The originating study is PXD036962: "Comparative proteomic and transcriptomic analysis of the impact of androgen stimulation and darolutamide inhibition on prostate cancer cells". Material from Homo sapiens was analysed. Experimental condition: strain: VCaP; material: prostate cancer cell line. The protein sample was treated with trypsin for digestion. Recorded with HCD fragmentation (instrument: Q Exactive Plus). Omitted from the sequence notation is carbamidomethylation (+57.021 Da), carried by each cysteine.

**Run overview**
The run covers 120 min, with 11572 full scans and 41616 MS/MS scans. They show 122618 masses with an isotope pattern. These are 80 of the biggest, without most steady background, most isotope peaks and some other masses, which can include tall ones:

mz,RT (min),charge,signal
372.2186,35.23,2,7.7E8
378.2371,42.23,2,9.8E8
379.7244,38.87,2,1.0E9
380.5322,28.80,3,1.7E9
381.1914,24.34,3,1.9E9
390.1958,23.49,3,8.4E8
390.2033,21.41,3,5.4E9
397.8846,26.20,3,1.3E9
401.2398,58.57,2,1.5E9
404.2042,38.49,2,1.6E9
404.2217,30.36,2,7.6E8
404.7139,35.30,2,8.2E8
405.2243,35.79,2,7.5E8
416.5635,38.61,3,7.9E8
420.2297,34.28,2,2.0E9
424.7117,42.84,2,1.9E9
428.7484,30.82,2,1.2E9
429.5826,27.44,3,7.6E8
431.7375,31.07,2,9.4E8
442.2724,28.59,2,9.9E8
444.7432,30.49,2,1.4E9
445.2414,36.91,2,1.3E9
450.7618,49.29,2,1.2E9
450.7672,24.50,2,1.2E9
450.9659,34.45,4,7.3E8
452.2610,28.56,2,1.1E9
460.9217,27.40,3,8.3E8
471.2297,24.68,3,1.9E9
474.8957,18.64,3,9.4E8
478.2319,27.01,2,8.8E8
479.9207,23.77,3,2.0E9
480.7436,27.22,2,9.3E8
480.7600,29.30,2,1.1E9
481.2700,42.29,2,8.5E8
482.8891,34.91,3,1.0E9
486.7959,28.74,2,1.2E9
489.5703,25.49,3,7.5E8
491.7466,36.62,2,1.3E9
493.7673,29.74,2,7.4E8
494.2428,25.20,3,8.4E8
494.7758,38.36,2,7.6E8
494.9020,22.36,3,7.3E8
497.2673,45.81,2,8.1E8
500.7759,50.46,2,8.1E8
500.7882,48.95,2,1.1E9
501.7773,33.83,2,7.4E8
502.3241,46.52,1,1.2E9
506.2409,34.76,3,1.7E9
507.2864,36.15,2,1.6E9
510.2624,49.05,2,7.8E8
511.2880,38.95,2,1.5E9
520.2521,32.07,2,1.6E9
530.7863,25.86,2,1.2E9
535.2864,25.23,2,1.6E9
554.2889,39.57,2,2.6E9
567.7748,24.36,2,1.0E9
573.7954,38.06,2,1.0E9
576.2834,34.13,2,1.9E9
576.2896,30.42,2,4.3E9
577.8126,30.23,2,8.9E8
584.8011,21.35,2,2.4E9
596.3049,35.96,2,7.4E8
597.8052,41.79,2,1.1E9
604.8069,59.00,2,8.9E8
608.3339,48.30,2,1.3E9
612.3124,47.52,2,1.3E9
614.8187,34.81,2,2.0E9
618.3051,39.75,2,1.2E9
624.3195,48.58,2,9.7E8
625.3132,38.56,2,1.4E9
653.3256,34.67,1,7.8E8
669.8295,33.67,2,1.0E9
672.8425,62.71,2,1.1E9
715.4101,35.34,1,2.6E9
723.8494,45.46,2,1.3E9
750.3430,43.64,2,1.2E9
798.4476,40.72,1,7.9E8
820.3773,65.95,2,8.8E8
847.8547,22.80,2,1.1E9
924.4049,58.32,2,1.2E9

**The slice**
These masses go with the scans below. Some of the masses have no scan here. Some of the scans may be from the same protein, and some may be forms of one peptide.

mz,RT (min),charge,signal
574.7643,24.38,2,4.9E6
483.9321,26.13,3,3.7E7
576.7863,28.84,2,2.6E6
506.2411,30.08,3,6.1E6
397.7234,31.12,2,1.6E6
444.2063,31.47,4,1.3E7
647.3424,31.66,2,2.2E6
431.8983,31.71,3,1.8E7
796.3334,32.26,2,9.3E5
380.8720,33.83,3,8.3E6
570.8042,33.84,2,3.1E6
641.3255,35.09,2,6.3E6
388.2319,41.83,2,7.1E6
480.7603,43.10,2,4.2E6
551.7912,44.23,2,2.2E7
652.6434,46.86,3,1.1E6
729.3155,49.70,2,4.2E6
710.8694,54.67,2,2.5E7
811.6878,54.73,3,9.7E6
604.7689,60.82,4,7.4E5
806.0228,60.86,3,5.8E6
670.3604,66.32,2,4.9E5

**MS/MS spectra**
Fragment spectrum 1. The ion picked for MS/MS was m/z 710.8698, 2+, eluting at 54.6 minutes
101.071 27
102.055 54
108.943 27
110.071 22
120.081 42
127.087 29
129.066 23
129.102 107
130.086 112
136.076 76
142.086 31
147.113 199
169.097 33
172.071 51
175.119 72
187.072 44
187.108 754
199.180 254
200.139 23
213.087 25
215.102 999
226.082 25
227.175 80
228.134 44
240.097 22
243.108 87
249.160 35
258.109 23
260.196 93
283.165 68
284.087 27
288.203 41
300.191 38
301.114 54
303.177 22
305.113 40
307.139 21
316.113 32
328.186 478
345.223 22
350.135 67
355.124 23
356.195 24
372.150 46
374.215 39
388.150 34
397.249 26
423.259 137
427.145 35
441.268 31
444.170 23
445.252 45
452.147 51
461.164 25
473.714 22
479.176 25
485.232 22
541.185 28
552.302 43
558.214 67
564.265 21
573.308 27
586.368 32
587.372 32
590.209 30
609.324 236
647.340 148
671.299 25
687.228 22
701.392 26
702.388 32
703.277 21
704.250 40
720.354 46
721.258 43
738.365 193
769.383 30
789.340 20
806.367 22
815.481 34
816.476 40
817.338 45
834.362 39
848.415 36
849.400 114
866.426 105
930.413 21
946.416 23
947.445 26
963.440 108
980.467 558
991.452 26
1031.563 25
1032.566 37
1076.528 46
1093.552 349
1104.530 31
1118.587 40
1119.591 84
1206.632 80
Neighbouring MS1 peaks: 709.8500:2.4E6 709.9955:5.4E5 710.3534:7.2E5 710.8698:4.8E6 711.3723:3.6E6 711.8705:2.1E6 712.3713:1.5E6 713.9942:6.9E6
Explained peaks: y1 = 147.113, y2 = 260.196, y3 = 423.259, y4 = 552.302, y5 = 609.324, y6 = 738.365, y7 = 866.426, y8 = 980.467, y9 = 1093.552, y10 = 1206.632, b2 = 215.102, b3 = 328.186, b4 = 441.268, y1-H2O = 129.102, y1-NH3 = 130.086, y6-H2O = 720.354, y7-H2O = 848.415, y7-NH3 = 849.400, y8-NH3 = 963.440, y9-NH3 = 1076.528, a2 = 187.108, a3 = 300.191, int(EG) = 187.072, int(II-CO) = 199.180, int(IN-CO) = 200.139, int(II) = 227.175, int(IN) = 228.134, int(QE-H2O) = 240.097, int(NQ) = 243.108, int(QE) = 258.109, int(EGE) = 316.113, int(GEY) = 350.135, int(INQ) = 356.195, int(NQE) = 372.150, int(QEGE) = 444.170, int(EGEY) = 479.176, int(INQE) = 485.232, imm(Q) = 101.071, imm(E) = 102.055, imm(Y) = 136.076
Ranked matches:
- DVIINQEGEYIK - 0.99
Source protein: Echinoderm microtubule-associated protein-like 4 (EML4, Q9HC35)
Another precursor seems to contribute: NGESSELDLQGIR (2+), giving b2 = 172.071, y1 = 175.119, y2 = 288.203, b3 = 301.114, y3 = 345.223, y5 = 586.368, y6 = 701.392

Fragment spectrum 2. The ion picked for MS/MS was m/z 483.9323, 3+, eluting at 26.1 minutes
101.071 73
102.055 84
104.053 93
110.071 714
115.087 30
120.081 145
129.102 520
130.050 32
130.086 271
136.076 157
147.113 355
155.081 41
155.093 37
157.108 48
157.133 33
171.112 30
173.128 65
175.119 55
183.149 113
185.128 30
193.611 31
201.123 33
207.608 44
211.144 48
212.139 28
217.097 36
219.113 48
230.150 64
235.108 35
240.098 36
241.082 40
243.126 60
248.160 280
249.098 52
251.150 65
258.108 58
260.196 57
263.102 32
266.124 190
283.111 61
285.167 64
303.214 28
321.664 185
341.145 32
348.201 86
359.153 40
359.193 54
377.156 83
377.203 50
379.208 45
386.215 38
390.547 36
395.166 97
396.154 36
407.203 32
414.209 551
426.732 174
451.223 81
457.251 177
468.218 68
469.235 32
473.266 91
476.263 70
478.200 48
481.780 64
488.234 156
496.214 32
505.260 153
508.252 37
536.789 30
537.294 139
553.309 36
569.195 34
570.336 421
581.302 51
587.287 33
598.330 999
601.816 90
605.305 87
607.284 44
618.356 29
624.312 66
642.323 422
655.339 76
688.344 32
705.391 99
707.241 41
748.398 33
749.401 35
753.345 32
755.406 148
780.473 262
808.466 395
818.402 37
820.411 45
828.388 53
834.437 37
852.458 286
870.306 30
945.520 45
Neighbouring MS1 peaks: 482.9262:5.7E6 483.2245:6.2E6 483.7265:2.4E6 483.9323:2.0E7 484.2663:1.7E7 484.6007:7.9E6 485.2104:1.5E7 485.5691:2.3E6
Explained peaks: y1 = 147.113, y2 = 248.160, y3 = 377.203, y4 = 505.260, y5 = 642.323, y5++ = 321.664, y6 = 755.406, y7 = 852.458, y7++ = 426.732, b2 = 285.167, b3 = 414.209, b3++ = 207.608, b4++ = 243.126, b5 = 598.330, b7 = 808.466, b8 = 945.520, b8++ = 473.266, b9++ = 537.294, b10++ = 601.816, y1-H2O = 129.102, y1-NH3 = 130.086, y2-H2O = 230.150, y3-H2O = 359.193, y4-NH3 = 488.234, y5-H2O = 624.312, b4-NH3 = 468.218, b5-NH3 = 581.302, a3 = 386.215, a5 = 570.336, a7 = 780.473, int(AL-CO) = 157.133, int(LP-CO) = 183.149, int(AL) = 185.128, int(LP) = 211.144, int(QE-H2O) = 240.098, int(LH) = 251.150, int(QE) = 258.108, int(HQ) = 266.124, int(QET-H2O) = 341.145, int(PLH) = 348.201, int(QET) = 359.153, int(HQE-H2O) = 377.156, int(LHQ) = 379.208, int(HQE) = 395.166, int(PLHQ) = 476.263, int(HQET) = 496.214, int(LHQE) = 508.252, int(PLHQE) = 605.305, imm(Q) = 101.071, imm(E) = 102.055, imm(H) = 110.071
Ranked matches:
- RQEALPLHQETK - 0.99
Source protein: Kinectin (KTN1, Q86UP2)

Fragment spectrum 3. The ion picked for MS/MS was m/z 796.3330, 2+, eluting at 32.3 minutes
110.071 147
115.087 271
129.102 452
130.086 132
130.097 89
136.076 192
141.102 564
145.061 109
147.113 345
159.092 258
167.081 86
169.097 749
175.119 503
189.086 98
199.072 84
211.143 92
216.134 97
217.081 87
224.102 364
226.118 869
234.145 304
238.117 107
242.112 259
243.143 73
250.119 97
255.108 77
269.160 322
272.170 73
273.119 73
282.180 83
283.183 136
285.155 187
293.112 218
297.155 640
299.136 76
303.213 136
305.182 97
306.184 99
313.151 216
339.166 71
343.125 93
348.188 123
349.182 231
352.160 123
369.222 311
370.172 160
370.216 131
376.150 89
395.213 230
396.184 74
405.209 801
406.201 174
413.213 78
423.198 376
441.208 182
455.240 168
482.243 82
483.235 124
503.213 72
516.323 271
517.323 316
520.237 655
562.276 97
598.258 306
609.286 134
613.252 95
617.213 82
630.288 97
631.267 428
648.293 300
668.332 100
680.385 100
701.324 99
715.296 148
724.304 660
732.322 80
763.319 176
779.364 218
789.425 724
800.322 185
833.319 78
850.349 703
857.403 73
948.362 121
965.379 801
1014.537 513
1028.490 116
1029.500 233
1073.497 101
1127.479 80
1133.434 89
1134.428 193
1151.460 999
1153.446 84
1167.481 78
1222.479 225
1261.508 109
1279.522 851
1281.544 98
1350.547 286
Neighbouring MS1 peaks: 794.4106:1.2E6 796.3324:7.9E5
Explained peaks: y1 = 147.113, y2 = 234.145, y3 = 348.188, y4 = 405.209, y5 = 520.237, y6 = 648.293, y7 = 763.319, y8 = 850.349, y9 = 965.379, y10 = 1151.460, y11 = 1222.479, y12 = 1279.522, y13 = 1350.547, y14++ = 724.304, b2 = 145.061, b3 = 242.112, b4 = 313.151, b5 = 370.172, b6 = 441.208, y1-H2O = 129.102, y1-NH3 = 130.086, y2-H2O = 216.134, y5-NH3 = 503.213, y6-H2O = 630.288, y6-NH3 = 631.267, y8-NH3 = 833.319, y9-NH3 = 948.362, y10-H2O = 1133.434, y10-NH3 = 1134.428, y12-H2O = 1261.508, y14-H2O++ = 715.296, b3-H2O = 224.102, b5-H2O = 352.160, b6-H2O = 423.198, a4 = 285.155, a6 = 413.213, int(PA-CO) = 141.102, int(PA) = 169.097, int(PAG) = 226.118, int(PAGA) = 297.155, int(PAGAW) = 483.235, int(PAGAWD) = 598.258, imm(W) = 159.092
Ranked matches:
- GSPAGAWDSDQN[Deamidated]GNSK - 0.99
Source protein: von Willebrand factor A domain-containing protein 5B2 (VWA5B2, Q8N398)

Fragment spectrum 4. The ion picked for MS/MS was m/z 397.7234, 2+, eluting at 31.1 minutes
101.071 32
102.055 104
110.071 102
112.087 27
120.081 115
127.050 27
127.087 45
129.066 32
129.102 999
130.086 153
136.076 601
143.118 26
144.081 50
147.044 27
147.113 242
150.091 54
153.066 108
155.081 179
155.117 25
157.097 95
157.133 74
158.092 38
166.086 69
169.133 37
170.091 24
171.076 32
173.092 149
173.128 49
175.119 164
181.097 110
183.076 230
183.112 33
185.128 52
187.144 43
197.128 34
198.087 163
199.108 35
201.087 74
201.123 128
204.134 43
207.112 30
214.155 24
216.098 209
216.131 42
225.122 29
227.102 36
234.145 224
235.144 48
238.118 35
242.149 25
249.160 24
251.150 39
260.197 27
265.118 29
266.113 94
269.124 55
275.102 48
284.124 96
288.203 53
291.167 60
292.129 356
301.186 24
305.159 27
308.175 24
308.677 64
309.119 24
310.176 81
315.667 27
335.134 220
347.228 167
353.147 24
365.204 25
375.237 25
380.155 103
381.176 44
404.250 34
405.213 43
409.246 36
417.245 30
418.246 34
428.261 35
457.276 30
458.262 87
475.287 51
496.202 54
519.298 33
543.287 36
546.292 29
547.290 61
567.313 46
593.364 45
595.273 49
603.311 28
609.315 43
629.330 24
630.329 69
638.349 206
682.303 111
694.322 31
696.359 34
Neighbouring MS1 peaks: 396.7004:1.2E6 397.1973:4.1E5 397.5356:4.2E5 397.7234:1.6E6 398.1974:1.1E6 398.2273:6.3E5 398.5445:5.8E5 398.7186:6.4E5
Explained peaks: y1 = 147.113, y2 = 234.145, y3 = 347.228, y4 = 475.287, y5 = 638.349, b2 = 157.097, y1-NH3 = 130.086, y2-H2O = 216.131, y4-H2O = 457.276, y4-NH3 = 458.262, b5-H2O = 543.287, b6-H2O = 630.329, a2 = 129.102, int(YQI) = 405.213, imm(Q) = 101.071, imm(Y) = 136.076
Ranked matches:
- GVYQISK - 0.85
- something else - 0.15
Source protein: Echinoderm microtubule-associated protein-like 4 (EML4, Q9HC35)

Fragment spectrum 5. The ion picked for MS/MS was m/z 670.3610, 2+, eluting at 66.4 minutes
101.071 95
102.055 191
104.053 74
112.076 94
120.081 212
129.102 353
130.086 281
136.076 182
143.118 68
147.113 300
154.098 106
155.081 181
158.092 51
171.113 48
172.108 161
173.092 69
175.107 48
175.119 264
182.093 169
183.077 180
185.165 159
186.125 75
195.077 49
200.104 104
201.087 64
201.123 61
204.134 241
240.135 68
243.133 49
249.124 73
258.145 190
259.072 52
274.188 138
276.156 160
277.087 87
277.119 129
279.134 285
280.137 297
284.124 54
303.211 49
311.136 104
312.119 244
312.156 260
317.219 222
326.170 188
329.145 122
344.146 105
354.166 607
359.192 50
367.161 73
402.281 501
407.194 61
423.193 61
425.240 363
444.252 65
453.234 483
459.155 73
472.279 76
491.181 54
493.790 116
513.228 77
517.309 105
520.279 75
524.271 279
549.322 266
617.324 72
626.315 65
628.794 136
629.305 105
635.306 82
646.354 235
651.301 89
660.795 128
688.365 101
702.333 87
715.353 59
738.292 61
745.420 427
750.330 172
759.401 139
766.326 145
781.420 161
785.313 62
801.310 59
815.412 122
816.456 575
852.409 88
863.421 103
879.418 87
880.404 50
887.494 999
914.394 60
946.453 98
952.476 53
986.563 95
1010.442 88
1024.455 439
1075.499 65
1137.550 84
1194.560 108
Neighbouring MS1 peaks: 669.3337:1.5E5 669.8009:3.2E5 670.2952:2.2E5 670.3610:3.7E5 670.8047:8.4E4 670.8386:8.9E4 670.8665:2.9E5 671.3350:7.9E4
Explained peaks: y1 = 147.113, y2 = 303.211, y3 = 402.281, y4 = 517.309, y5 = 646.354, y6 = 745.420, y7 = 816.456, y8 = 887.494, y8++ = 444.252, y9 = 986.563, y9++ = 493.790, b3 = 354.166, b4 = 453.234, b5 = 524.271, y1-H2O = 129.102, y1-NH3 = 130.086, a3 = 326.170, a4 = 425.240, int(VED) = 344.146, imm(E) = 102.055
Ranked matches:
- E[Dehydrated]ELVAAVEDVRK - 0.45
- EE[Dehydrated]LVAAVEDVRK - 0.45
Same sequence; the site is what is uncertain.
Source protein: Catenin alpha-1 (CTNNA1, P35221) (or a close relative)

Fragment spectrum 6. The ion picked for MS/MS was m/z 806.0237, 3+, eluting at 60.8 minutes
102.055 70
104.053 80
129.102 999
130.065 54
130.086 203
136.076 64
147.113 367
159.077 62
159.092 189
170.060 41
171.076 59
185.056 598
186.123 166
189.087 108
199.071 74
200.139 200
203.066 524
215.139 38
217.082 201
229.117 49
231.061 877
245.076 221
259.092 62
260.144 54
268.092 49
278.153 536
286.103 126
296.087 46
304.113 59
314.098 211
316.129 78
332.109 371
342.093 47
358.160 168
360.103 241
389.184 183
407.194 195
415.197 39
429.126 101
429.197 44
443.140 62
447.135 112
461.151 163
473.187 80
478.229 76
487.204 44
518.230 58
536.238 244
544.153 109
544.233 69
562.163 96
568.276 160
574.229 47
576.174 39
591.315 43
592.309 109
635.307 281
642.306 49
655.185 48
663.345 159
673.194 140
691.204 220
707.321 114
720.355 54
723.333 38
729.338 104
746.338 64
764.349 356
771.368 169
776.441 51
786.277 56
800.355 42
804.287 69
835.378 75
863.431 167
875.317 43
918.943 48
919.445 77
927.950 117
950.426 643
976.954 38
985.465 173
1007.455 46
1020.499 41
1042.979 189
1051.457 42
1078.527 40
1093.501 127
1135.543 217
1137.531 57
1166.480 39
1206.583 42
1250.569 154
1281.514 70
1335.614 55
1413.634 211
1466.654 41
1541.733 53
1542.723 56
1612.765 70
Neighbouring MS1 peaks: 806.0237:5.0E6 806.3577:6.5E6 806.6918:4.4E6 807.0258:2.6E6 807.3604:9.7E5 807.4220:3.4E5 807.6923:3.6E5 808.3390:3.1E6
Explained peaks: y1 = 147.113, y2 = 278.153, y3 = 407.194, y4 = 536.238, y5 = 635.307, y6 = 764.349, y7 = 950.426, y8 = 1078.527, y9 = 1135.543, y9++ = 568.276, y10 = 1250.569, y11 = 1413.634, y11++ = 707.321, y12 = 1541.733, y12++ = 771.368, y13 = 1612.765, y14++ = 863.431, y15++ = 927.950, y16++ = 985.465, y17++ = 1042.979, y18++ = 1093.501, y18+++ = 729.338, b2 = 231.061, b3 = 332.109, b4 = 447.135, b5 = 562.163, b6 = 691.204, b7 = 804.287, b8 = 875.317, b10 = 1166.480, b11 = 1281.514, y1-H2O = 129.102, y1-NH3 = 130.086, y2-H2O = 260.144, y3-H2O = 389.184, y4-H2O = 518.230, y6-H2O = 746.338, y15-H2O++ = 918.943, y15-NH3++ = 919.445, y16-NH3++ = 976.954, b3-H2O = 314.098, b4-H2O = 429.126, b5-H2O = 544.153, b6-H2O = 673.194, b7-H2O = 786.277, a2 = 203.066, a3 = 304.113, int(GK) = 186.123, int(DT-CO) = 189.087, int(DT-H2O) = 199.071, int(AK) = 200.139, int(DT) = 217.082, int(EV) = 229.117, int(DE) = 245.076, int(EE) = 259.092, int(WE) = 316.129, int(DDE-H2O) = 342.093, int(DEI) = 358.160, int(DDE) = 360.103, int(WEV) = 415.197, int(DEIA) = 429.197, int(TDDE) = 461.151, int(DDEI) = 473.187, int(AKYD) = 478.229, int(EVEE) = 487.204, imm(E) = 102.055, imm(M) = 104.053, imm(Y) = 136.076, imm(W) = 159.092
Ranked matches:
- DDTDDEIAKYDGKWEVEEMK - 0.99
Source protein: Calnexin (CANX, P27824)

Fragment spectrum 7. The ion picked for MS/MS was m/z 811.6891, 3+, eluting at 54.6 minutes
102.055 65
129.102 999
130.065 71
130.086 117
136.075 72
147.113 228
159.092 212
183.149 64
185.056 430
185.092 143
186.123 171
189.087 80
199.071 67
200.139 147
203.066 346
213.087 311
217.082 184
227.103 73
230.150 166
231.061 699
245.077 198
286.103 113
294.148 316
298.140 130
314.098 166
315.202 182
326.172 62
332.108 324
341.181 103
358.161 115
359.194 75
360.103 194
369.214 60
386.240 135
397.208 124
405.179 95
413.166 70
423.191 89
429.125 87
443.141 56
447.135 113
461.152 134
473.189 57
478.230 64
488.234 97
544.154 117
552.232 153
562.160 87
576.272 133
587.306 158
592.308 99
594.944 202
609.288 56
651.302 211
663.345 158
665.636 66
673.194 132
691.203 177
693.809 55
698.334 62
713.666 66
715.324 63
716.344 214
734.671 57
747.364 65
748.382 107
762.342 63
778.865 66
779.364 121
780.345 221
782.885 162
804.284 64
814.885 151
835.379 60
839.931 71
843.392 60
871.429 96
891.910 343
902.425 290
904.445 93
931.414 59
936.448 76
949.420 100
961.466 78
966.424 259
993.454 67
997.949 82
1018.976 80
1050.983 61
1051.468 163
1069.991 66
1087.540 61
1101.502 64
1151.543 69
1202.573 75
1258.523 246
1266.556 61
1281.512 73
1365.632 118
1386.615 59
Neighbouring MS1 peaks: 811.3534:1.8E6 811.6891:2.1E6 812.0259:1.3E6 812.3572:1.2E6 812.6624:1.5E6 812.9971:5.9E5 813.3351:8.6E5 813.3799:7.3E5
Explained peaks: y1 = 147.113, y2 = 294.148, y3 = 423.191, y4 = 552.232, y5 = 651.302, y6 = 780.345, y7 = 966.424, y9 = 1151.543, y9++ = 576.272, y10 = 1266.556, y11++ = 715.324, y12++ = 779.364, y13++ = 814.885, y14++ = 871.429, y16++ = 993.454, y17++ = 1050.983, y18++ = 1101.502, y18+++ = 734.671, b2 = 231.061, b3 = 332.108, b4 = 447.135, b5 = 562.160, b6 = 691.203, b7 = 804.284, b11 = 1281.512, y1-H2O = 129.102, y1-NH3 = 130.086, y2-CH4SO = 230.150, y3-CH4SO = 359.194, y3-H2O = 405.179, y4-CH4SO = 488.234, y5-CH4SO = 587.306, y6-CH4SO = 716.344, y6-H2O = 762.342, y7-CH4SO = 902.425, y9-CH4SO = 1087.540, y10-CH4SO = 1202.573, y11-CH4SO = 1365.632, y12-CH4SO++ = 747.364, y13-CH4SO++ = 782.885, y16-CH4SO++ = 961.466, y17-CH4SO++ = 1018.976, b3-H2O = 314.098, b4-H2O = 429.125, b5-H2O = 544.154, b6-H2O = 673.194, a2 = 203.066, int(DEI) = 358.161, int(DDE) = 360.103, int(TDDE) = 461.152, int(DDEI) = 473.189, int(AKYD) = 478.230, imm(E) = 102.055, imm(Y) = 136.075, imm(W) = 159.092
Ranked matches:
- DDTDDEIAKYDGKWEVEEM[Oxidation]K picked at isotope +1 - 0.99
Source protein: Calnexin (CANX, P27824)

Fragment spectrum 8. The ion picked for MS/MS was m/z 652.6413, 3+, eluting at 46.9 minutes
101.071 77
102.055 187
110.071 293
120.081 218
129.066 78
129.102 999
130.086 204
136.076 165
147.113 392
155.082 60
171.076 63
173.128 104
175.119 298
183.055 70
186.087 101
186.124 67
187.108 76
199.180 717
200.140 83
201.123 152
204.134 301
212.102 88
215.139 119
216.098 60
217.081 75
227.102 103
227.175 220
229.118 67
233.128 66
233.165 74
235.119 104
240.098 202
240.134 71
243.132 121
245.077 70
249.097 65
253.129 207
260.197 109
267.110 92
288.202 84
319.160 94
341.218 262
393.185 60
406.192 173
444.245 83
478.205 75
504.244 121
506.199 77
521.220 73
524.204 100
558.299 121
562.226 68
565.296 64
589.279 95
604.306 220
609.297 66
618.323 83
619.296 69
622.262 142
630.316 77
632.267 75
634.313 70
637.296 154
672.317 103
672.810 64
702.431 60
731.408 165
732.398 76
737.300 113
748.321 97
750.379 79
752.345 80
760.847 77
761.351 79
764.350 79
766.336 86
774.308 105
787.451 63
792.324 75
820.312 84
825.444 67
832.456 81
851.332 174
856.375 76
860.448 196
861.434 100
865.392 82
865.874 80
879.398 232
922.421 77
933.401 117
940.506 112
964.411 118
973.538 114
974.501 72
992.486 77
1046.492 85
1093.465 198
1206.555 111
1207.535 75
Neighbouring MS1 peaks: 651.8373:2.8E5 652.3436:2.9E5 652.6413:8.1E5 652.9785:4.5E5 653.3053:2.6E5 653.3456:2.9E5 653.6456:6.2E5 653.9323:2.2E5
Explained peaks: y1 = 147.113, y2 = 204.134, y3 = 319.160, y4 = 406.192, y5 = 521.220, y6 = 622.262, y7 = 737.300, y8 = 851.332, y9 = 964.411, y10 = 1093.465, y11 = 1206.555, y12++ = 672.317, y15++ = 865.392, b2 = 227.175, b6 = 750.379, b8 = 992.486, y1-H2O = 129.102, y1-NH3 = 130.086, y2-H2O = 186.124, y2-NH3 = 187.108, y15-H2O++ = 856.375, b8-H2O = 974.501, a2 = 199.180, imm(Q) = 101.071, imm(E) = 102.055, imm(H) = 110.071
Ranked matches:
- LLEQEHIEINDTDSDGK - 0.90
Source protein: 2-5A-dependent ribonuclease (RNASEL, Q05823)

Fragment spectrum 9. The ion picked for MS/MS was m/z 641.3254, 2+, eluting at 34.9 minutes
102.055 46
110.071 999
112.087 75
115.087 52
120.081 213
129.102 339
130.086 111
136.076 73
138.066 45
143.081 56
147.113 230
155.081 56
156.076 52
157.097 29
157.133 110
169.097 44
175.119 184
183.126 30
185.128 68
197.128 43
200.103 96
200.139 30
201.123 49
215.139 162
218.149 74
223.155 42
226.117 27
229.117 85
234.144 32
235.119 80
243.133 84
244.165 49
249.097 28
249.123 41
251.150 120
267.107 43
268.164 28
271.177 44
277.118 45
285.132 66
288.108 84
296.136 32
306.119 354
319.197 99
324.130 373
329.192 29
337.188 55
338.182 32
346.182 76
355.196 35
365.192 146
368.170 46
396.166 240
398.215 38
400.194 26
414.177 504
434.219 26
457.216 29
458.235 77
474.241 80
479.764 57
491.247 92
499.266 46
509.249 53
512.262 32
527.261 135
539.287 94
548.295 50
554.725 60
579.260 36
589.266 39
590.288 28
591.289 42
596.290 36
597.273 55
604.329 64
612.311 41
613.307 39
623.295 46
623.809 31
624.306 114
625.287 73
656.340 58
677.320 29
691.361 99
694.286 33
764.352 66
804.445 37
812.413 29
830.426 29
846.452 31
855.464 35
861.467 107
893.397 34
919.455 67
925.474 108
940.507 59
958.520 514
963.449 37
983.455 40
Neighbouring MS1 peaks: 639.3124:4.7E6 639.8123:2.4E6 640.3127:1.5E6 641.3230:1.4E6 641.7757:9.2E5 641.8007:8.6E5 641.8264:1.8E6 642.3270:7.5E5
Explained peaks: y1 = 175.119, y3 = 329.192, y4 = 458.235, y6 = 656.340, y9 = 925.474, b2 = 185.128, a2 = 157.133, imm(E) = 102.055, imm(R-NH3) = 112.087
Ranked matches:
- ALGDPATPTEGPR - 0.90
Source protein: von Willebrand factor A domain-containing protein 5B2 (VWA5B2, Q8N398)
Another precursor seems to contribute: ELFESSTNNNK (2+), giving y1 = 147.113, b2 = 243.133, y5 = 590.288, y6 = 677.320, y7 = 764.352, y8 = 893.397

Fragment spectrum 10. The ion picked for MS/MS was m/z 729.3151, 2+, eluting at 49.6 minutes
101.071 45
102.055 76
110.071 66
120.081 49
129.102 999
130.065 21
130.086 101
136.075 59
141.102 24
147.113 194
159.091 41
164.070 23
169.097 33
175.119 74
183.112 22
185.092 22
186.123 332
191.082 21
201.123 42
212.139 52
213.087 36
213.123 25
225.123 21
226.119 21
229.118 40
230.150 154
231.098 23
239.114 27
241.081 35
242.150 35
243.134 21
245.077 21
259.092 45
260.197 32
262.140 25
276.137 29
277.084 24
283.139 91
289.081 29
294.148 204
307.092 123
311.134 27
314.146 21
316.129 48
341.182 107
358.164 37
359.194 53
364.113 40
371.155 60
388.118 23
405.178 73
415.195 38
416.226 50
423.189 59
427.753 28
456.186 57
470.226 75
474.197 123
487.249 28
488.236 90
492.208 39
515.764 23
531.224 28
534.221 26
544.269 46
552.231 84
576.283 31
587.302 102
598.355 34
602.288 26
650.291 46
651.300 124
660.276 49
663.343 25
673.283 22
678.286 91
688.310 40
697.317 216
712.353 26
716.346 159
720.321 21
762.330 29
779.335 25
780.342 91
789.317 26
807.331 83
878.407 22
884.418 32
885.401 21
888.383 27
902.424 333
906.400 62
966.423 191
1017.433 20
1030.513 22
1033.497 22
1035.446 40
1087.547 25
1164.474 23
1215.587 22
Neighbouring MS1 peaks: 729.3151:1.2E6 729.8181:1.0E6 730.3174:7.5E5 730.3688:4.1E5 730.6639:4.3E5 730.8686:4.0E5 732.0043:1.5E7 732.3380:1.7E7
Explained peaks: y1 = 147.113, y2 = 294.148, y3 = 423.189, y4 = 552.231, y5 = 651.300, y6 = 780.342, y7 = 966.423, b2 = 307.092, b3 = 364.113, b4 = 492.208, b5 = 678.286, b6 = 807.331, b7 = 906.400, b8 = 1035.446, b9 = 1164.474, y1-H2O = 129.102, y1-NH3 = 130.086, y2-CH4SO = 230.150, y2-H2O = 276.137, y3-CH4SO = 359.194, y3-H2O = 405.178, y4-CH4SO = 488.236, y4-H2O = 534.221, y5-CH4SO = 587.302, y6-CH4SO = 716.346, y6-H2O = 762.330, y7-CH4SO = 902.424, y8-CH4SO = 1030.513, b2-H2O = 289.081, b4-H2O = 474.197, b5-H2O = 660.276, b6-H2O = 789.317, b7-H2O = 888.383, b8-H2O = 1017.433, a1 = 164.070, a5 = 650.291, a6 = 779.335, a7 = 878.407, parent-CH4SO++ = 697.317, int(WEV) = 415.195, imm(E) = 102.055, imm(Y) = 136.075, imm(W) = 159.091
Ranked matches:
- [Formyl]-YDGKWEVEEM[Oxidation]K - 0.85
- something else - 0.15
Source protein: Calnexin (CANX, P27824)

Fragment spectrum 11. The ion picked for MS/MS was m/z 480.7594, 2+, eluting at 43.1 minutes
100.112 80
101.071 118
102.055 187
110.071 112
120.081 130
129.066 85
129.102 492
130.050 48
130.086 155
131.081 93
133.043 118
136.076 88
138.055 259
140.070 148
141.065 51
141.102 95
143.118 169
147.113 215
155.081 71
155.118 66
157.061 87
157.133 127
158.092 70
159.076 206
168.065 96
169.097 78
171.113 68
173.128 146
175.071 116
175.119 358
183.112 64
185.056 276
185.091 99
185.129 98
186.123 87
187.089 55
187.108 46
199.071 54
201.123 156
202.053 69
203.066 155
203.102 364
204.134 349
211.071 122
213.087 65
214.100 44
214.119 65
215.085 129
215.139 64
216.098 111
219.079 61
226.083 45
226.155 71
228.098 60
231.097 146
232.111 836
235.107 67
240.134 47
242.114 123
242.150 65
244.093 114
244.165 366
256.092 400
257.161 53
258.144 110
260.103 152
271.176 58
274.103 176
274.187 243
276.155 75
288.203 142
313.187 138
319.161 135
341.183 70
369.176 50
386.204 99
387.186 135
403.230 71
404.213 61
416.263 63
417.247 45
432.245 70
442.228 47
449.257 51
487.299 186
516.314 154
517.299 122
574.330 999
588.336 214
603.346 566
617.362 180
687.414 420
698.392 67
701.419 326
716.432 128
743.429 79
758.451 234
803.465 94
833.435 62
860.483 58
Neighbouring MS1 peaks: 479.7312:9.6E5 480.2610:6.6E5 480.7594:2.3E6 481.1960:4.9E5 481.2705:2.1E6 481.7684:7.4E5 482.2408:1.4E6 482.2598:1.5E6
Explained peaks: y1 = 147.113, y2 = 276.155, y3 = 404.213, y4 = 517.299, y5 = 588.336, y6 = 701.419, b2 = 260.103, y1-H2O = 129.102, y1-NH3 = 130.086, y2-H2O = 258.144, y3-H2O = 386.204, y3-NH3 = 387.186, a1 = 133.043, a2 = 232.111, imm(Q) = 101.071, imm(E) = 102.055
Ranked matches:
- CVIALQEK - 0.90
Source protein: Catenin alpha-1 (CTNNA1, P35221)
Another precursor seems to contribute: TGTVSLEVR (2+), giving b2 = 159.076, y1 = 175.119, y2 = 274.187, y3 = 403.230, y4 = 516.314, y5 = 603.346, y7 = 803.465, y8 = 860.483

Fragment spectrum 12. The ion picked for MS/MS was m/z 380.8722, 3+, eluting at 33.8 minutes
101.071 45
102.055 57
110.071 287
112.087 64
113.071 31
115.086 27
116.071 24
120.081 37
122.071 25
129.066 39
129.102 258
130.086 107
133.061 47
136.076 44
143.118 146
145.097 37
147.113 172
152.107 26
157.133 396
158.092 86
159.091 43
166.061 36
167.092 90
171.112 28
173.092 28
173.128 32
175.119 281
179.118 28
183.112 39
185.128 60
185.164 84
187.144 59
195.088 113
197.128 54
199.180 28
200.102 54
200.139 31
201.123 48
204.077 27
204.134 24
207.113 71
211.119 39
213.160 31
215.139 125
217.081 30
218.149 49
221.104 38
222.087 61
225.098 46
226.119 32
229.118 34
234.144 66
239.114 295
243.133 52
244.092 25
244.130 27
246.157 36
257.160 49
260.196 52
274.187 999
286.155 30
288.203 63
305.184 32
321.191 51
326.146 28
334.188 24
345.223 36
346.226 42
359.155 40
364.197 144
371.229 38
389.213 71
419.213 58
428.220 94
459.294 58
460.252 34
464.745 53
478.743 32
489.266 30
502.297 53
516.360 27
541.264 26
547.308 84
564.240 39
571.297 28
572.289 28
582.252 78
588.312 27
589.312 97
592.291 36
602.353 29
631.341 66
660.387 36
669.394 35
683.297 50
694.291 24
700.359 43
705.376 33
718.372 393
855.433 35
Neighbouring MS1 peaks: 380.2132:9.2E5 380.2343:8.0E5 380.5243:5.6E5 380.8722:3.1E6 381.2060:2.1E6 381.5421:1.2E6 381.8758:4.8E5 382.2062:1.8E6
Explained peaks: y1 = 175.119, y2 = 274.187, y3 = 389.213, y4 = 502.297, y5 = 631.341, y6 = 718.372, y7 = 855.433, y7++ = 428.220, y8++ = 478.743, b2 = 185.128, y1-NH3 = 158.092, y2-NH3 = 257.160, y6-H2O = 700.359, y7-H2O++ = 419.213, a2 = 157.133, int(THS) = 326.146, imm(E) = 102.055, imm(H) = 110.071, imm(R-NH3) = 112.087
Ranked matches:
- ALTHSELDVR - 0.99
Source protein: Serine protease hepsin (HPN, P05981)

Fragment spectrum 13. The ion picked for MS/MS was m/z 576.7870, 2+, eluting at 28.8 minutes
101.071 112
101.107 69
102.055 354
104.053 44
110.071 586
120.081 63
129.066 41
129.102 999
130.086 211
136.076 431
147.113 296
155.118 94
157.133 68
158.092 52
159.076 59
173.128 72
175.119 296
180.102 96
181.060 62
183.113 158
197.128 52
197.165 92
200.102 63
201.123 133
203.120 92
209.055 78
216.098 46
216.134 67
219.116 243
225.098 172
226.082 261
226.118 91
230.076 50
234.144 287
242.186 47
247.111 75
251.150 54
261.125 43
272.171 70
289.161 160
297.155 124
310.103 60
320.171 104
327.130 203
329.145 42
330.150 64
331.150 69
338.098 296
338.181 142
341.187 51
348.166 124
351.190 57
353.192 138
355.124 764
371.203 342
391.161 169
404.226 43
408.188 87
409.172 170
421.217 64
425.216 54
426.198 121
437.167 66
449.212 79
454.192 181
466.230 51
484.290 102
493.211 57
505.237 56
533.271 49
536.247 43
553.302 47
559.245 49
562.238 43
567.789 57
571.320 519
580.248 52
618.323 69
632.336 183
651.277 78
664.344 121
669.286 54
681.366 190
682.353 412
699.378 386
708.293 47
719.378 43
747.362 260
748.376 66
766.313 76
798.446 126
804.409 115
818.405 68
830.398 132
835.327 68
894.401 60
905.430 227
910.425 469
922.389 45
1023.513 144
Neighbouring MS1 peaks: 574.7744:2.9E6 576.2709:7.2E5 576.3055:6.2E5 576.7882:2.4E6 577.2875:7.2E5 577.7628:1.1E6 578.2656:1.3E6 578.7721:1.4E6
Explained peaks: y1 = 147.113, y2 = 234.144, y3 = 371.203, y4 = 484.290, y5 = 571.320, y6 = 699.378, y7 = 798.446, b2 = 226.082, b3 = 355.124, b4 = 454.192, b6 = 669.286, y1-H2O = 129.102, y1-NH3 = 130.086, y2-H2O = 216.134, y3-H2O = 353.192, y6-H2O = 681.366, y6-NH3 = 682.353, y6-H2O++ = 341.187, y9-H2O = 1023.513, b2-NH3 = 209.055, b3-NH3 = 338.098, b4-NH3 = 437.167, b6-H2O = 651.277, a3 = 327.130, a4 = 426.198, int(SL-CO) = 173.128, int(SL-H2O) = 183.113, int(SL) = 201.123, int(QS) = 216.098, int(HS) = 225.098, int(LH) = 251.150, int(SLH-H2O) = 320.171, int(SLH) = 338.181, int(SLHS) = 425.216, imm(Q) = 101.071, imm(K) = 101.107, imm(E) = 102.055, imm(H) = 110.071
Ranked matches:
- E[Dehydrated]NEVQSLHSK - 0.55
- ENE[Dehydrated]VQSLHSK - 0.30
- something else - 0.15
Same sequence; the site is what is uncertain.
Source protein: Kinectin (KTN1, Q86UP2)

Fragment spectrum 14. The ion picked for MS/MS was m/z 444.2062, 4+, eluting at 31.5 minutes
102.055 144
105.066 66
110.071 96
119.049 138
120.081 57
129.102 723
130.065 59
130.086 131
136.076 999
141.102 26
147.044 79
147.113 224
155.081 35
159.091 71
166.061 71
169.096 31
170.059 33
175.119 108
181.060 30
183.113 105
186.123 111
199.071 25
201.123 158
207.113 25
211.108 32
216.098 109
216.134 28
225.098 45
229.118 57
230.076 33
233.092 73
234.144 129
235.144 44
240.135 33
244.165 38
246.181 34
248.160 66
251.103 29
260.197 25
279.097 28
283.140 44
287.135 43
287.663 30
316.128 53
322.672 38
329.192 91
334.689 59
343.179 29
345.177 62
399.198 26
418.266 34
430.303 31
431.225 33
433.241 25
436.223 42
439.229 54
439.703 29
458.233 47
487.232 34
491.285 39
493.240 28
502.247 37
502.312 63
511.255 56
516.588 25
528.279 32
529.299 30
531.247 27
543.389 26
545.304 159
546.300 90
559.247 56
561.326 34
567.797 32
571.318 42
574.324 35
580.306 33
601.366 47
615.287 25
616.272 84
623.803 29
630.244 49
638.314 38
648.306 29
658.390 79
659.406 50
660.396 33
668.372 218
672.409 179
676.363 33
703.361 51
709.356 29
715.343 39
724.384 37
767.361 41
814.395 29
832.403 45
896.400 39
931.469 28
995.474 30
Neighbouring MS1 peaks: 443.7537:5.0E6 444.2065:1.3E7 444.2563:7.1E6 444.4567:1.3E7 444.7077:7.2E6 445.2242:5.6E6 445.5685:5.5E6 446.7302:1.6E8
Explained peaks: y1 = 147.113, y2 = 234.144, y4 = 491.285, y5 = 638.314, y6 = 767.361, y7 = 896.400, y8 = 995.474, b2 = 279.097, b7++ = 439.703, y1-H2O = 129.102, y1-NH3 = 130.086, y2-H2O = 216.134, y3-H2O = 345.177, y6-CH4SO = 703.361, y7-CH4SO = 832.403, y8-CH4SO = 931.469, a2 = 251.103, int(DGKW) = 487.232, imm(E) = 102.055, imm(Y) = 136.076, imm(W) = 159.091
Ranked matches:
- YDGKWEVEEM[Oxidation]KESK - 0.99
Source protein: Calnexin (CANX, P27824)

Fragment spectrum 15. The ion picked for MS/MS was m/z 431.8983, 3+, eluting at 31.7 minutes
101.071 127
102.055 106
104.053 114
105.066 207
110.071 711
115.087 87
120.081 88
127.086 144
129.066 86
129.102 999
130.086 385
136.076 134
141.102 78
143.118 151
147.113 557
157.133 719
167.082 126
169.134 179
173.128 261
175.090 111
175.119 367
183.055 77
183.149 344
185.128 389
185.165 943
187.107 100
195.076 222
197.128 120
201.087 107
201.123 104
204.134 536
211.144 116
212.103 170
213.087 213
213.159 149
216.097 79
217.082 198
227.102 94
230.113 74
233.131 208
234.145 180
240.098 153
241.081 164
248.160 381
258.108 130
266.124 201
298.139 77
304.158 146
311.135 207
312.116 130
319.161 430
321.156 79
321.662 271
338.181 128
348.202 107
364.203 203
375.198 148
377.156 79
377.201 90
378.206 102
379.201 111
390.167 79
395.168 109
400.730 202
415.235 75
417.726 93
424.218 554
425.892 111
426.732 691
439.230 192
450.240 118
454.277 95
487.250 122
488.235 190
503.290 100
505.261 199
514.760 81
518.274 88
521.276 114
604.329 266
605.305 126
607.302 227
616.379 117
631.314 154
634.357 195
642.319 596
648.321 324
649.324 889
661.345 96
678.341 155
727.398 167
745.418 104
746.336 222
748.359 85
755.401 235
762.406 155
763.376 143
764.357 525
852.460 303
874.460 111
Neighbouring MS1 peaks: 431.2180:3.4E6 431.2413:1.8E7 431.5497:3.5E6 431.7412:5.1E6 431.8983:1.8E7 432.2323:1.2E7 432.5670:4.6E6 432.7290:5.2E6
Compared with scan 2, the neutral mass is about 156.10 Da lighter. Recurring here: scan 2's y2, y3, y4, y5, y5++, y6, y7 and y7++. Moved by the same mass: scan 2's b3 to 258.108 (b2 here).
Explained peaks: y1 = 147.113, y2 = 248.160, y3 = 377.201, y4 = 505.261, y5 = 642.319, y5++ = 321.662, y6 = 755.401, y6++ = 378.206, y7 = 852.460, y7++ = 426.732, b2 = 258.108, y1-H2O = 129.102, y1-NH3 = 130.086, y4-H2O = 487.250, y4-NH3 = 488.235, y7-H2O++ = 417.726, b2-H2O = 240.098, b2-NH3 = 241.081, b3-H2O = 311.135, b3-NH3 = 312.116, b4-H2O = 424.218, b5-H2O = 521.276, b6-H2O = 634.357, b8-H2O++ = 450.240, b9-H2O++ = 514.760, a1 = 101.071, a2 = 230.113, parent-H2O+++ = 425.892, int(PLH) = 348.202, int(HQE-H2O) = 377.156, int(HQE) = 395.168, int(PLHQE) = 605.305, imm(E) = 102.055, imm(H) = 110.071
Ranked matches:
- QEALPLHQETK - 0.99
Source protein: Kinectin (KTN1, Q86UP2)

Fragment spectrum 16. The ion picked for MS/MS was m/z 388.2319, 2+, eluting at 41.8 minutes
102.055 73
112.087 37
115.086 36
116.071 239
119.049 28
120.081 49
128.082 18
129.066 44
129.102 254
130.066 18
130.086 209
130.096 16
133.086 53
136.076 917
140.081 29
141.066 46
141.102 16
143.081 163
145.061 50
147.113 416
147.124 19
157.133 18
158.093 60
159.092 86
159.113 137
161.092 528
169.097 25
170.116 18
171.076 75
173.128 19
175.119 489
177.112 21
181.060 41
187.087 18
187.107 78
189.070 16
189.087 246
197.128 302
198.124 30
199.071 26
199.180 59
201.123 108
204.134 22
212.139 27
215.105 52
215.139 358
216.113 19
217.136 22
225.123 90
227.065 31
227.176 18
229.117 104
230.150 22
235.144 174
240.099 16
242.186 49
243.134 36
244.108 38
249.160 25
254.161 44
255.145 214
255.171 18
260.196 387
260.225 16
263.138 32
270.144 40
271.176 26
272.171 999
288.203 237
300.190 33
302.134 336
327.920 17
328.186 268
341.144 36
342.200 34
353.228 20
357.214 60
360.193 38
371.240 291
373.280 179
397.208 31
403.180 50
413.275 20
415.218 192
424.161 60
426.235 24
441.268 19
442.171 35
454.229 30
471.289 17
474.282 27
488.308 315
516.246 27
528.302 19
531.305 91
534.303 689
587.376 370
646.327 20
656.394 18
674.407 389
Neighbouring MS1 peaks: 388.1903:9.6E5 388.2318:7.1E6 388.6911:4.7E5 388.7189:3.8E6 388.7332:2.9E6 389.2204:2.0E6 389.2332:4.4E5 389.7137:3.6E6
Explained peaks: y1 = 147.113, y2 = 260.196, y3 = 373.280, y4 = 488.308, y5 = 587.376, y6 = 674.407, b2 = 189.087, b4 = 403.180, y1-H2O = 129.102, y1-NH3 = 130.086, y2-H2O = 242.186, y6-H2O = 656.394, b2-H2O = 171.076, b3-H2O = 270.144, a2 = 161.092, int(SVD) = 302.134, int(VDI) = 328.186, int(DIL) = 342.200, int(SVDI) = 415.218, int(VDIL) = 441.268
Ranked matches:
- TSVDILK - 0.70
- TSVDIIK - 0.30
The sequence fits with Ile and with Leu.
Source protein: Kinetochore-associated protein 1 (KNTC1, P50748) (or a close relative)

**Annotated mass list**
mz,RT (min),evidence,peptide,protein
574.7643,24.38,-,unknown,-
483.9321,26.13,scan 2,RQEALPLHQETK,KTN1
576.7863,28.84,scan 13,E[Dehydrated]NEVQSLHSK (site uncertain),KTN1
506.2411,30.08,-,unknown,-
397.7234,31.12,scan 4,GVYQISK,EML4
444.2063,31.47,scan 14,YDGKWEVEEM[Oxidation]KESK,CANX
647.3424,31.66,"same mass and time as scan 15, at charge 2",QEALPLHQETK,KTN1
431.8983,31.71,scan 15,QEALPLHQETK,KTN1
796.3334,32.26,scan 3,GSPAGAWDSDQN[Deamidated]GNSK,VWA5B2
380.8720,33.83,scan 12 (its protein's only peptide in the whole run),ALTHSELDVR,HPN (rests on one peptide)
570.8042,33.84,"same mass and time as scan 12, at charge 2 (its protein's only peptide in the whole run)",ALTHSELDVR,HPN (rests on one peptide)
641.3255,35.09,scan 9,ALGDPATPTEGPR,VWA5B2
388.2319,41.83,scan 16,TSVDILK (I or L uncertain),KNTC1 (or a close relative)
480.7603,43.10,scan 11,CVIALQEK,CTNNA1
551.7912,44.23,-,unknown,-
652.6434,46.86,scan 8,LLEQEHIEINDTDSDGK,RNASEL
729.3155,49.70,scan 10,[Formyl]-YDGKWEVEEM[Oxidation]K,CANX
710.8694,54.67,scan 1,DVIINQEGEYIK,EML4
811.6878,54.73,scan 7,DDTDDEIAKYDGKWEVEEM[Oxidation]K picked at isotope +1,CANX
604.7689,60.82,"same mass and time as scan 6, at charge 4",DDTDDEIAKYDGKWEVEEMK,CANX
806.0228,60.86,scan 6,DDTDDEIAKYDGKWEVEEMK,CANX
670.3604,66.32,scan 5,E[Dehydrated]ELVAAVEDVRK (site uncertain),CTNNA1 (or a close relative)

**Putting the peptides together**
- Scans 1 and 4: 2 peptides of Echinoderm microtubule-associated protein-like 4 (EML4, Q9HC35). These scans cover residues 217-228 and 497-503 of its 981 residues.
- Scans 2, 13 and 15: 3 peptides of Kinectin (KTN1, Q86UP2). These scans cover residues 190-201 and 526-535 of its 1357 residues.
- Scans 3 and 9: 2 peptides of von Willebrand factor A domain-containing protein 5B2 (VWA5B2, Q8N398). These scans cover residues 992-1007 and 1009-1021 of its 1242 residues.
- Scans 5 and 11: 2 peptides of Catenin alpha-1 (CTNNA1, P35221). These scans cover residues 88-99 and 526-533 of its 906 residues. 1 of the peptides could also come from a close relative.
- Scans 6, 7, 10 and 14: 3 peptides of Calnexin (CANX, P27824). These scans cover residues 91-113 of its 592 residues.